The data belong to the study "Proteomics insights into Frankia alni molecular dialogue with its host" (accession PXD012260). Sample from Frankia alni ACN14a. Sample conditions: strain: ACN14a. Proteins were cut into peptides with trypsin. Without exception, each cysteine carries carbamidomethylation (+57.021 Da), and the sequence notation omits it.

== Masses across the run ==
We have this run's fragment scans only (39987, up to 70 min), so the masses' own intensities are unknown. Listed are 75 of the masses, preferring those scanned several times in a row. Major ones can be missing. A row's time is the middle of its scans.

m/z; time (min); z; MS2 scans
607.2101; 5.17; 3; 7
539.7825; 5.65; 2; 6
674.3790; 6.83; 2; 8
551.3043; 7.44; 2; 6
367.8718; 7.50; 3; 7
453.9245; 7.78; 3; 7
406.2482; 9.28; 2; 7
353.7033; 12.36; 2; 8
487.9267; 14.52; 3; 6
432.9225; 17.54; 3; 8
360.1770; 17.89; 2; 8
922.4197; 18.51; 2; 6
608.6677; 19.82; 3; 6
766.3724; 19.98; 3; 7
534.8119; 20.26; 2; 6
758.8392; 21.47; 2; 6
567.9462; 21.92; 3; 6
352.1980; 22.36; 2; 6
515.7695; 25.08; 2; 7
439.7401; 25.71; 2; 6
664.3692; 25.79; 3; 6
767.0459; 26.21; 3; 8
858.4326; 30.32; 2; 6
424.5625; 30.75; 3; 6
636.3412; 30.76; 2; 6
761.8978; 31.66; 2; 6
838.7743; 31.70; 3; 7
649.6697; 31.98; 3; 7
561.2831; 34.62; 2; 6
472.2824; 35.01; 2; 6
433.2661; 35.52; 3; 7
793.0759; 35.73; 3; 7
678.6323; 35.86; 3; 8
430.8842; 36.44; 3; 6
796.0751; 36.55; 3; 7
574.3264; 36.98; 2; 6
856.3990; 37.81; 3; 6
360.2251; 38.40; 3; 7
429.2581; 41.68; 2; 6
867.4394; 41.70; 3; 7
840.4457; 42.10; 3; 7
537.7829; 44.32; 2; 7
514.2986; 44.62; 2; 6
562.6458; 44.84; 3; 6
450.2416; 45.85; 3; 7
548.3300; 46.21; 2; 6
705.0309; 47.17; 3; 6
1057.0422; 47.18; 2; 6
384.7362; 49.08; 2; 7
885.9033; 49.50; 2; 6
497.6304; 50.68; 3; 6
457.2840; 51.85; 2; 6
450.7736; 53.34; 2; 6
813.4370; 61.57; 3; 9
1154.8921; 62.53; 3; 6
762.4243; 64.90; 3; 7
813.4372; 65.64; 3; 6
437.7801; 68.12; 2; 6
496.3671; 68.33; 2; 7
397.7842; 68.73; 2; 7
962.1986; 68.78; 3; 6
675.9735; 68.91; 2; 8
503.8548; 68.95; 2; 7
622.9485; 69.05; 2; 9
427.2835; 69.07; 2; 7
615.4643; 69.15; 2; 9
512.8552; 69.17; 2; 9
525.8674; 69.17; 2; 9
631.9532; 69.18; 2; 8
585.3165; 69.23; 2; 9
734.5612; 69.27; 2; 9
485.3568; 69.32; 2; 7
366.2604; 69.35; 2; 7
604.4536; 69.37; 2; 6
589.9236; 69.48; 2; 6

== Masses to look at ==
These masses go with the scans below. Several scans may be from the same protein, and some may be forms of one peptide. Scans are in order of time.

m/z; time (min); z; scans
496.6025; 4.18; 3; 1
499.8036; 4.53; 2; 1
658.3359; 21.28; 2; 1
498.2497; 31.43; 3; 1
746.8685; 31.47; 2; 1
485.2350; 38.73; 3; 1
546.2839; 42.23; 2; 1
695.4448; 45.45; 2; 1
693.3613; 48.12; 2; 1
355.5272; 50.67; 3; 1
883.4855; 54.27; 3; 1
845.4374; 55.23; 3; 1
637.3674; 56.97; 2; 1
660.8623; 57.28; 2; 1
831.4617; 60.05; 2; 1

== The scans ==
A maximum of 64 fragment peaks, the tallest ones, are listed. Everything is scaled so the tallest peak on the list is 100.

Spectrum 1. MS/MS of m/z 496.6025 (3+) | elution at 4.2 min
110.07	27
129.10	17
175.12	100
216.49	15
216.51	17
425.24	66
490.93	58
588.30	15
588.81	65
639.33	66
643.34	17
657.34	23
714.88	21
Fragment assignments: y1 175.12, y6 639.33, y11 2+ 588.30, b7 2+ 425.24, b11 2+ 588.81, b12 2+ 657.34, parent-NH3 3+ 490.93, imm. H 110.07
Rank 1: RRPPVQDGAAQHR (prob. 0.85)
Protein: site-specific DNA-methyltransferase (adenine-specific) (FRAAL0249, Q0RU18)

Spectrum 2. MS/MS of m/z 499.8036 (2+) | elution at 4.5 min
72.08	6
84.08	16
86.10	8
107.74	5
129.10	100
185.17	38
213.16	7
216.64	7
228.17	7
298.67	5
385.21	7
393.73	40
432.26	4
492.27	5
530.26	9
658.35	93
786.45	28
Fragment assignments: y3 432.26, y5 658.35, y6 786.45, y6 2+ 393.73, b2 213.16, y1-H2O 129.10, y6-NH3 2+ 385.21, a2 185.17, internal VK 228.17, imm. V 72.08, imm. K-NH3 84.08, imm. L/I 86.10
Rank 1: LVKPEREK (prob. 0.90)
Protein: site-specific DNA-methyltransferase (adenine-specific) (FRAAL0249, Q0RU18)

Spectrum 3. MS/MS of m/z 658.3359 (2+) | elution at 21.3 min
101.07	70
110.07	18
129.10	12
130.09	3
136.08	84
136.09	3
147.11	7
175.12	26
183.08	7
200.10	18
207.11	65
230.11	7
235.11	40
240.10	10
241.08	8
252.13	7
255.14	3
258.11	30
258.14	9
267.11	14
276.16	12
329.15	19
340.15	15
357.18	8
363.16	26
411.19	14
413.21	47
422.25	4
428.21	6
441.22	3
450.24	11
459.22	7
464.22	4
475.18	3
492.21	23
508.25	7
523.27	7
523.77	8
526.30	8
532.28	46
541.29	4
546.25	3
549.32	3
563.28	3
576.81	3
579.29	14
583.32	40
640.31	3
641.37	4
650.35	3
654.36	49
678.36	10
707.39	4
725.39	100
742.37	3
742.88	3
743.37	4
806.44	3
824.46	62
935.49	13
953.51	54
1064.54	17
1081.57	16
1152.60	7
Fragment assignments: y1 147.11, y2 276.16, y3 413.21, y4 526.30, y5 583.32, y6 654.36, y7 725.39, y8 824.46, y9 953.51, y10 1081.57, y10 2+ 541.29, y11 1152.60, y11 2+ 576.81, b2 235.11, b3 363.16, b4 492.21, y1-H2O 129.10, y1-NH3 130.09, y2-H2O 258.14, y7-H2O 707.39, y9-H2O 935.49, y10-NH3 1064.54, y10-H2O 2+ 532.28, b4-NH3 475.18, a2 207.11, a4 464.22, internal AQ 200.10, internal QE-CO 230.11, internal QE-H2O 240.10, internal QE 258.11, internal HE 267.11, internal AQE 329.15, internal QEV 357.18, internal AQEV 428.21, imm. Q 101.07, imm. H 110.07, imm. Y 136.08
Rank 1: YAQEVAAGLHEK (prob. 0.99)
Protein: site-specific DNA-methyltransferase (adenine-specific) (FRAAL0249, Q0RU18)

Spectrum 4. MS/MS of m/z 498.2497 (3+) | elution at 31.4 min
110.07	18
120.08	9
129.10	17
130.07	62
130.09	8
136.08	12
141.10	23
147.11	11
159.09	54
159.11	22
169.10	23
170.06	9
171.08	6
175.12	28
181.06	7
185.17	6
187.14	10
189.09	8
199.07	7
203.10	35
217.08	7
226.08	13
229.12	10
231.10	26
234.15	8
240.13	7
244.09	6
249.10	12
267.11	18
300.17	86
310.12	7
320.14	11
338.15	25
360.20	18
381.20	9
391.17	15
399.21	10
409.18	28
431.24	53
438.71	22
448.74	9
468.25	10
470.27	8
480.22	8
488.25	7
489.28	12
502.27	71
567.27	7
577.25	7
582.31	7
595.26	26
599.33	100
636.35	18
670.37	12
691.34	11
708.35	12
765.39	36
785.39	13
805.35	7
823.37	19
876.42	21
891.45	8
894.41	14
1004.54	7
Fragment assignments: y1 175.12, y3 360.20, y4 431.24, y5 502.27, y6 599.33, y6 2+ 300.17, y7 670.37, y8 785.39, b2 267.11, b3 338.15, b4 409.18, b5 595.26, b6 708.35, b7 823.37, b8 894.41, b11 2+ 567.27, b2-H2O 249.10, b3-H2O 320.14, b4-H2O 391.17, b5-H2O 577.25, internal AP-CO 141.10, internal AP 169.10, internal LD 229.12, internal APA 240.13, imm. H 110.07, imm. W 159.09
Rank 1: EHAAWLDAPAAGQR (prob. 0.99)
Protein: site-specific DNA-methyltransferase (adenine-specific) (FRAAL0249, Q0RU18)

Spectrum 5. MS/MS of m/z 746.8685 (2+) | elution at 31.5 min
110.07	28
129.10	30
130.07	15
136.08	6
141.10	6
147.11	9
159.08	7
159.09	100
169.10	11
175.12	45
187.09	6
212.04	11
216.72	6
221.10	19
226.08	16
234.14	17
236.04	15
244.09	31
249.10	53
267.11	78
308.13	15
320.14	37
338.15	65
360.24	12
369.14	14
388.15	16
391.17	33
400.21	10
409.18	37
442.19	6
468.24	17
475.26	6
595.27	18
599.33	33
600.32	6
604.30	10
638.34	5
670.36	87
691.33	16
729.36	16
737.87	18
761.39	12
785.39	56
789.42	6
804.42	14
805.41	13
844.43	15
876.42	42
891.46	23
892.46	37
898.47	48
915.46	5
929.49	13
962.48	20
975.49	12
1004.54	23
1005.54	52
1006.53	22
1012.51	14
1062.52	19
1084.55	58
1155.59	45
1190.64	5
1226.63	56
Same neutral mass as scan 4, at another charge and at about the same time. The peaks in common include scan 4's b2, b3, b4, b5, y1, y6, y7 and y8.
Fragment assignments: y1 175.12, y6 599.33, y7 670.36, y8 785.39, y9 898.47, y10 1084.55, y11 1155.59, y12 1226.63, b2 267.11, b3 338.15, b4 409.18, b5 595.27, b2-H2O 249.10, b3-H2O 320.14, b4-H2O 391.17, parent-H2O 2+ 737.87, internal AP-CO 141.10, internal AP 169.10, imm. H 110.07, imm. W 159.09
Rank 1: EHAAWLDAPAAGQR (prob. 0.99)
Protein: site-specific DNA-methyltransferase (adenine-specific) (FRAAL0249, Q0RU18)
Likely interfering peptide: TDNGVLSLTDDKGR (2+), giving y3 360.24, b4 388.15, y4 475.26, y6 691.33, y7 804.42, y8 891.46, y9 1004.54

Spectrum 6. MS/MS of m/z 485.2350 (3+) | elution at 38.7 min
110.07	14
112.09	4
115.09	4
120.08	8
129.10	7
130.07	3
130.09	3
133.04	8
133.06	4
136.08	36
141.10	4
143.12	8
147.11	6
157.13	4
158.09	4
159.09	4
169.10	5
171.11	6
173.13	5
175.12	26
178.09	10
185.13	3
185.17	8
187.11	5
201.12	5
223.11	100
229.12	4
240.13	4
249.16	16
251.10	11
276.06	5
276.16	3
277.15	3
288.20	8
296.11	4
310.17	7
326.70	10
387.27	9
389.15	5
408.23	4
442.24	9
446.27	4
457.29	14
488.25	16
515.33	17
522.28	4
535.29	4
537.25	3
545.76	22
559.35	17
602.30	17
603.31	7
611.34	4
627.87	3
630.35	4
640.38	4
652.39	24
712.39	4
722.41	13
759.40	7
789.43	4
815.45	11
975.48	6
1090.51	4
Fragment assignments: y1 175.12, y2 288.20, y3 387.27, y4 515.33, y5 652.39, y5 2+ 326.70, y6 815.45, y6 2+ 408.23, y7 975.48, y7 2+ 488.25, y8 1090.51, y8 2+ 545.76, y9 2+ 602.30, b2 251.10, y1-NH3 158.09, y8-NH3 2+ 537.25, a2 223.11, internal LD-CO 201.12, internal LD 229.12, internal YL-CO 249.16, internal DC 276.06, internal YL 277.15, internal LDC 389.15, imm. H 110.07, imm. R-NH3 112.09, imm. C(cam) 133.04, imm. Y 136.08
Rank 1: SYLDCYHQVLR (prob. 0.99)
Protein: site-specific DNA-methyltransferase (adenine-specific) (FRAAL0249, Q0RU18)

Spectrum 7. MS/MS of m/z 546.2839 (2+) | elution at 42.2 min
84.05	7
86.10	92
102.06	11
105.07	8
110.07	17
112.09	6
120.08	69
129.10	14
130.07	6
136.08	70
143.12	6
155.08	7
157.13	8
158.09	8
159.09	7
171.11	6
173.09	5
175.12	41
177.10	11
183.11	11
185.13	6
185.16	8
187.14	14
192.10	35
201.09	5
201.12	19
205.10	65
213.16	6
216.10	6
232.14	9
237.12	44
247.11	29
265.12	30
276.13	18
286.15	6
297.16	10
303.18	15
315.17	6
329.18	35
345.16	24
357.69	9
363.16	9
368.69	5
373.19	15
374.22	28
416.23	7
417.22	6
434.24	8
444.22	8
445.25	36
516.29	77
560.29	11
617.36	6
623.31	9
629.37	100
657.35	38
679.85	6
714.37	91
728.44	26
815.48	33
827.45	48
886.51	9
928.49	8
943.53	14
Fragment assignments: y1 175.12, y2 303.18, y3 374.22, y4 560.29, y5 657.35, y5 2+ 329.18, y6 714.37, y6 2+ 357.69, y7 827.45, y8 928.49, b2 265.12, y1-NH3 158.09, y2-NH3 286.15, b2-H2O 247.11, b4-H2O 417.22, a2 237.12, internal IG-CO 143.12, internal GP 155.08, internal IG 171.11, imm. Q-NH3 84.05, imm. L/I 86.10, imm. R-NH3 112.09, imm. Y 136.08, imm. W 159.09
Rank 1: YTIGPWAQR (prob. 0.99)
Protein: site-specific DNA-methyltransferase (adenine-specific) (FRAAL0249, Q0RU18)
Likely interfering peptide: FGASVLAAAAGR (2+), giving b2 205.10, y2 232.14, b3 276.13, b4 363.16, y5 445.25, y6 516.29, y7 629.37, y8 728.44, y9 815.48, y10 886.51, y11 943.53

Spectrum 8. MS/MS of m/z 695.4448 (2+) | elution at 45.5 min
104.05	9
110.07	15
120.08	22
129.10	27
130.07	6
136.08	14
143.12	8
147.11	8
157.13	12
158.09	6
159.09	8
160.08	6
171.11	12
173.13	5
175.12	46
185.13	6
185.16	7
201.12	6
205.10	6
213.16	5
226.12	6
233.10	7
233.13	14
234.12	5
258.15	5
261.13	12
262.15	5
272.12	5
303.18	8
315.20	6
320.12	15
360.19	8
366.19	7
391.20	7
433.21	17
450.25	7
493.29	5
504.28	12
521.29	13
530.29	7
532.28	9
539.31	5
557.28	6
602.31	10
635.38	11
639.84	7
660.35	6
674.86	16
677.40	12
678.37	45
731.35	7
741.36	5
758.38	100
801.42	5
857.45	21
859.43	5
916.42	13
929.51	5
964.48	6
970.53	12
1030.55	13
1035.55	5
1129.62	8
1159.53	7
Fragment assignments: no assignments
Rank 1: unassigned
A peptide near this m/z would explain some peaks: VDGFLVPTGAEQR (2+), giving y1 175.12, b3 272.12, y2 303.18, b5 532.28, y7 758.38, y8 857.45, y9 970.53

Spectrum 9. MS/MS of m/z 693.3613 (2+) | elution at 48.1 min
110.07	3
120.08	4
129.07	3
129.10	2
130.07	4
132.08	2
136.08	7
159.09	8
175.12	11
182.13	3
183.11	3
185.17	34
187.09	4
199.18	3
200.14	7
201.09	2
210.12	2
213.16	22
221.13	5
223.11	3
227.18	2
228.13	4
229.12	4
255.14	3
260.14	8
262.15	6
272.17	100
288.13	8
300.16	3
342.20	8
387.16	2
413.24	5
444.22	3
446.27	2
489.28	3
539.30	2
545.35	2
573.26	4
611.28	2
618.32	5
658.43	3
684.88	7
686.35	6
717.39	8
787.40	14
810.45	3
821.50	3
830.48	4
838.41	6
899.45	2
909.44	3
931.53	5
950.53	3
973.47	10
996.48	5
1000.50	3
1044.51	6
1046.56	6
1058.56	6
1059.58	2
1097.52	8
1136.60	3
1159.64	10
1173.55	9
Fragment assignments: y1 175.12, y2 272.17, y4 444.22, y5 573.26, y6 686.35, y7 787.40, y8 973.47, y9 1044.51, y10 1173.55, b2 213.16, b3 342.20, b4 413.24, y2-NH3 255.14, a2 185.17, internal EA 201.09, internal VE 229.12, internal WT-CO 260.14, internal WT 288.13, internal VEA 300.16, internal EAW 387.16, imm. W 159.09
Rank 1: LVEAWTLEGDPR (prob. 0.90)
Protein: site-specific DNA-methyltransferase (adenine-specific) (FRAAL0249, Q0RU18)

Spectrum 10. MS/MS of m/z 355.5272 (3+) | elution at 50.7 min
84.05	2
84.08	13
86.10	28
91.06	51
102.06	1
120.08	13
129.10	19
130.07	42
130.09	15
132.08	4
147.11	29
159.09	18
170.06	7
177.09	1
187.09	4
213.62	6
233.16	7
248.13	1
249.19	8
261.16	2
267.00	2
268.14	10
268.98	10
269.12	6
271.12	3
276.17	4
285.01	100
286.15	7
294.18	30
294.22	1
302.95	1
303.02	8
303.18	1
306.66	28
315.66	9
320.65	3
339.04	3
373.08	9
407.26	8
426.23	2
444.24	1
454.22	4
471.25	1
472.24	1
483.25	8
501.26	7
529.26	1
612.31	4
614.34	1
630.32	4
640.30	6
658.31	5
Fragment assignments: y1 147.11, y2 294.18, y3 407.26, b2 286.15, b3 472.24, b4 658.31, y1-H2O 129.10, y1-NH3 130.09, y2-H2O 276.17, b2-H2O 268.14, b2-NH3 269.12, b3-H2O 454.22, b4-H2O 640.30, b4-H2O 2+ 320.65, a1 102.06, a3 444.24, a4 630.32, imm. E-H2O 84.05, imm. K-NH3 84.08, imm. L/I 86.10, imm. F 120.08, imm. W 159.09
Rank 1: ERWWIFK (prob. 0.99)
Protein: site-specific DNA-methyltransferase (adenine-specific) (FRAAL0249, Q0RU18)

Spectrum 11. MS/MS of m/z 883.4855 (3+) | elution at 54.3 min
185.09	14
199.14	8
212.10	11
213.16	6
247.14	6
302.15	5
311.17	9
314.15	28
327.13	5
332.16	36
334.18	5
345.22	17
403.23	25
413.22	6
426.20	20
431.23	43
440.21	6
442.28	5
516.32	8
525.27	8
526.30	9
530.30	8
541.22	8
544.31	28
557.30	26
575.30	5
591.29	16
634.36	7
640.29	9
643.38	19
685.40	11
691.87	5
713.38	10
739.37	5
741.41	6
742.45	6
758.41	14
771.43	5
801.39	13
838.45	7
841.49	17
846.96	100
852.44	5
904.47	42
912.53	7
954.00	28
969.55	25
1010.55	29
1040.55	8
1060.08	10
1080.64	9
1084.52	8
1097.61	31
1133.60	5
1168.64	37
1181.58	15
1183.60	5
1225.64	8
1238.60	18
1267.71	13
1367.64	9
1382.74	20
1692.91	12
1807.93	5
Fragment assignments: y3 345.22, y5 557.30, y6 685.40, y8 841.49, y9 912.53, y10 969.55, y12 1097.61, y13 1168.64, y14 1267.71, y14 2+ 634.36, y15 1382.74, y15 2+ 691.87, y16 2+ 741.41, y18 1692.91, y18 2+ 846.96, y19 2+ 904.47, y20 2+ 954.00, y21 2+ 1010.55, y22 2+ 1060.08, b2 199.14, b5 530.30, b7 742.45, internal PS 185.09, internal PN 212.10, internal VL 213.16, internal FV 247.14, internal PNV 311.17, internal PSF-H2O 314.15, internal DPN 327.13, internal PSF 332.16, internal SFV 334.18, internal VDPN 426.20, internal VPSF 431.23, internal PNVDV 525.27, internal PSFVL 544.31, internal PSFVLV 643.38
Rank 1: VVPSFVLVDPNVDVAGAGAGVKPDAVR (prob. 0.99)
Protein: site-specific DNA-methyltransferase (adenine-specific) (FRAAL0249, Q0RU18)

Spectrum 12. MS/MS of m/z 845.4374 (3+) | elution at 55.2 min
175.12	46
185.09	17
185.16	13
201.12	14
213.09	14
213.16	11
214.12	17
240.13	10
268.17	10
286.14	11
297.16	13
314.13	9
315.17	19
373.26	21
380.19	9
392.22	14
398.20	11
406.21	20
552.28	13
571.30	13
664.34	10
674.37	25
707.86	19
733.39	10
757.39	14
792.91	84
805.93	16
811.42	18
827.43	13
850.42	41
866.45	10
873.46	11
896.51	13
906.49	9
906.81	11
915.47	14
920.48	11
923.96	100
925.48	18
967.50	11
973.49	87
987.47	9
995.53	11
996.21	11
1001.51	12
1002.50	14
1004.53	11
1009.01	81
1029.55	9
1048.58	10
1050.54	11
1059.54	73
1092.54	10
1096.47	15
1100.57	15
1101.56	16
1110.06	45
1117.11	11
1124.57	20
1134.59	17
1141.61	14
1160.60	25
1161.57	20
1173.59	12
Fragment assignments: y1 175.12, y3 373.26, y10 2+ 571.30, y11 2+ 664.34, y12 2+ 707.86, y13 2+ 757.39, y14 2+ 792.91, y15 2+ 850.42, y16 2+ 923.96, y17 2+ 973.49, y18 2+ 1009.01, y19 2+ 1059.54, y20 2+ 1110.06, b3 214.12, b4 315.17, y7-NH3 827.43, y10-NH3 1124.57, y19-H2O 2+ 1050.54, b4-H2O 297.16, b5-H2O 398.20, b12-H2O 1101.56, internal VT 201.12, internal DAV 286.14
Rank 1: GGVTTTAVFDAVSWPEAAERDVVR picked at isotope +1 (prob. 0.90)
Protein: site-specific DNA-methyltransferase (adenine-specific) (FRAAL0249, Q0RU18)

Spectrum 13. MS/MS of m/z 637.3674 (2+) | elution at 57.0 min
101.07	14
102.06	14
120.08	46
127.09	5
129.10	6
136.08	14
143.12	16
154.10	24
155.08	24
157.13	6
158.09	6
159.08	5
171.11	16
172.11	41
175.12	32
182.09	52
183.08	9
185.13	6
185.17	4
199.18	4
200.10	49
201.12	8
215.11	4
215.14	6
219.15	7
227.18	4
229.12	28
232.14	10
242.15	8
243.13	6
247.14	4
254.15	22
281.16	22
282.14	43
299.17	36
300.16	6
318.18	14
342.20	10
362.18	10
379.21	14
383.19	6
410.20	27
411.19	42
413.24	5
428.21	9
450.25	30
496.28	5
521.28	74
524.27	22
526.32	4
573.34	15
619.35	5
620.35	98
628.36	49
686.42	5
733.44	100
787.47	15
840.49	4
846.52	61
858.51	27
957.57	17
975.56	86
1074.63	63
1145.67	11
Fragment assignments: y1 175.12, y2 232.14, y3 379.21, y4 450.25, y5 521.28, y6 620.35, y7 733.44, y8 846.52, y9 975.56, y10 1074.63, y11 1145.67, y11 2+ 573.34, b2 200.10, b3 299.17, b4 428.21, y1-NH3 158.09, y2-NH3 215.11, y3-NH3 362.18, b2-H2O 182.09, b2-NH3 183.08, b3-H2O 281.16, b3-NH3 282.14, b4-H2O 410.20, b4-NH3 411.19, b5-NH3 524.27, a1 101.07, a2 172.11, parent-H2O 2+ 628.36, internal LL-CO 199.18, internal VE-CO 201.12, internal EL-CO 215.14, internal LL 227.18, internal VE 229.12, internal VAA 242.15, internal EL 243.13, internal AVE 300.16, internal VEL 342.20, internal AVEL 413.24, imm. E 102.06, imm. F 120.08
Rank 1: QAVELLVAAFGR (prob. 0.99)
Protein: site-specific DNA-methyltransferase (adenine-specific) (FRAAL0249, Q0RU18)
Likely interfering peptide: GLFVATIGEIVR (2+), giving b2 171.11, b3 318.18, y6 686.42, y7 787.47, y8 858.51, y9 957.57

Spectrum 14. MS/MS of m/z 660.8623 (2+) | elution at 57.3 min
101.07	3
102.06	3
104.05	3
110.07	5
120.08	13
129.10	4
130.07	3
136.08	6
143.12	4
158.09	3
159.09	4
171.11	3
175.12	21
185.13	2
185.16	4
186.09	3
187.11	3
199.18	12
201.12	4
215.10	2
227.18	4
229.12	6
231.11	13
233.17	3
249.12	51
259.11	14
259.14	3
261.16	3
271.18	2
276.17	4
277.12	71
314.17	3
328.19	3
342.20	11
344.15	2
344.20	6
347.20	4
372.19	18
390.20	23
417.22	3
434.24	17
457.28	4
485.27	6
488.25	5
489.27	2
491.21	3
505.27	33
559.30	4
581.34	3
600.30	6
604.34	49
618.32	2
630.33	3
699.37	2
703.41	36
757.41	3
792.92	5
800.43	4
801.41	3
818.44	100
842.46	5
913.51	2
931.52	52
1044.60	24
Fragment assignments: y1 175.12, y2 276.17, y3 347.20, y4 434.24, y5 505.27, y6 604.34, y7 703.41, y8 818.44, y9 931.52, y10 1044.60, b2 277.12, b3 390.20, b5 618.32, y1-NH3 158.09, y2-NH3 259.14, y8-H2O 800.43, y8-NH3 801.41, y9-H2O 913.51, b2-H2O 259.11, b3-H2O 372.19, b4-H2O 485.27, b5-H2O 600.30, b6-H2O 699.37, a1 102.06, a2 249.12, internal VA-CO 143.12, internal VA 171.11, internal DV-CO 187.11, internal LI-CO 199.18, internal ID-CO 201.12, internal DV 215.10, internal LI 227.18, internal ID 229.12, internal FL-CO 233.17, internal FL 261.16, internal DVV 314.17, internal IDV 328.19, internal LID 342.20, imm. F 120.08
Rank 1: EFLIDVVASATR (prob. 0.99)
Protein: site-specific DNA-methyltransferase (adenine-specific) (FRAAL0249, Q0RU18)

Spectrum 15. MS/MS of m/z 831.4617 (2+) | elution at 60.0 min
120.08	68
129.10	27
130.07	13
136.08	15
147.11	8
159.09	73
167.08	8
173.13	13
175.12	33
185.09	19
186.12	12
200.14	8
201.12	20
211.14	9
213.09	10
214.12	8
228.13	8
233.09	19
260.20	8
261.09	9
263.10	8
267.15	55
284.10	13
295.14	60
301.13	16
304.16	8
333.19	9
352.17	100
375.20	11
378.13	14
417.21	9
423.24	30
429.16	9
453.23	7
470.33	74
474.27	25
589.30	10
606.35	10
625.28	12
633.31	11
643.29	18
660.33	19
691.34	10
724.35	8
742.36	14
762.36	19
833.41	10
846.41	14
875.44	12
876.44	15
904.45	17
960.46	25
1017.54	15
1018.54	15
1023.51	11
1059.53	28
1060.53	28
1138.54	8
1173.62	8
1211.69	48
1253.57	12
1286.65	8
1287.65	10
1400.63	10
Fragment assignments: y1 147.11, y2 260.20, y4 470.33, y11 1211.69, y11 2+ 606.35, b2 295.14, b3 352.17, y1-H2O 129.10, a2 267.15, internal FGV 304.16, internal PDSE 429.16, internal PDSETL 643.29, imm. F 120.08
Rank 1: FFGVPDSETLVPLLK (prob. 0.90)
Protein: site-specific DNA-methyltransferase (adenine-specific) (FRAAL0249, Q0RU18)

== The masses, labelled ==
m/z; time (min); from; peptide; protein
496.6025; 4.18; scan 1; RRPPVQDGAAQHR; site-specific DNA-methyltransferase (adenine-specific) (Q0RU18)
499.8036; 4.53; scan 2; LVKPEREK; site-specific DNA-methyltransferase (adenine-specific) (Q0RU18)
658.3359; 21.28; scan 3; YAQEVAAGLHEK; site-specific DNA-methyltransferase (adenine-specific) (Q0RU18)
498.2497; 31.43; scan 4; EHAAWLDAPAAGQR; site-specific DNA-methyltransferase (adenine-specific) (Q0RU18)
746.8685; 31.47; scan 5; EHAAWLDAPAAGQR; site-specific DNA-methyltransferase (adenine-specific) (Q0RU18)
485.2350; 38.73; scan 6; SYLDCYHQVLR; site-specific DNA-methyltransferase (adenine-specific) (Q0RU18)
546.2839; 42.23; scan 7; YTIGPWAQR; site-specific DNA-methyltransferase (adenine-specific) (Q0RU18)
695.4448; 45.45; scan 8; not assigned; -
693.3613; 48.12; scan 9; LVEAWTLEGDPR; site-specific DNA-methyltransferase (adenine-specific) (Q0RU18)
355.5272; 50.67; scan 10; ERWWIFK; site-specific DNA-methyltransferase (adenine-specific) (Q0RU18)
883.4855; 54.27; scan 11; VVPSFVLVDPNVDVAGAGAGVKPDAVR; site-specific DNA-methyltransferase (adenine-specific) (Q0RU18)
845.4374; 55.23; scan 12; GGVTTTAVFDAVSWPEAAERDVVR picked at isotope +1; site-specific DNA-methyltransferase (adenine-specific) (Q0RU18)
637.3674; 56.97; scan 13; QAVELLVAAFGR; site-specific DNA-methyltransferase (adenine-specific) (Q0RU18)
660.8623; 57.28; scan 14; EFLIDVVASATR; site-specific DNA-methyltransferase (adenine-specific) (Q0RU18)
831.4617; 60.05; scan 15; FFGVPDSETLVPLLK; site-specific DNA-methyltransferase (adenine-specific) (Q0RU18)

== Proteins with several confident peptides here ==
- Scans 1, 2, 3, 4, 5, 6, 7, 9, 10, 11, 12, 13, 14 and 15: 13 peptides of site-specific DNA-methyltransferase (adenine-specific) (FRAAL0249, Q0RU18). These scans cover residues 32-44, 83-96, 170-196, 253-276, 287-301, 320-331, 703-714, 979-990, 1175-1193, 1201-1207, 1382-1390 and 1404-1415 of its 1439 residues.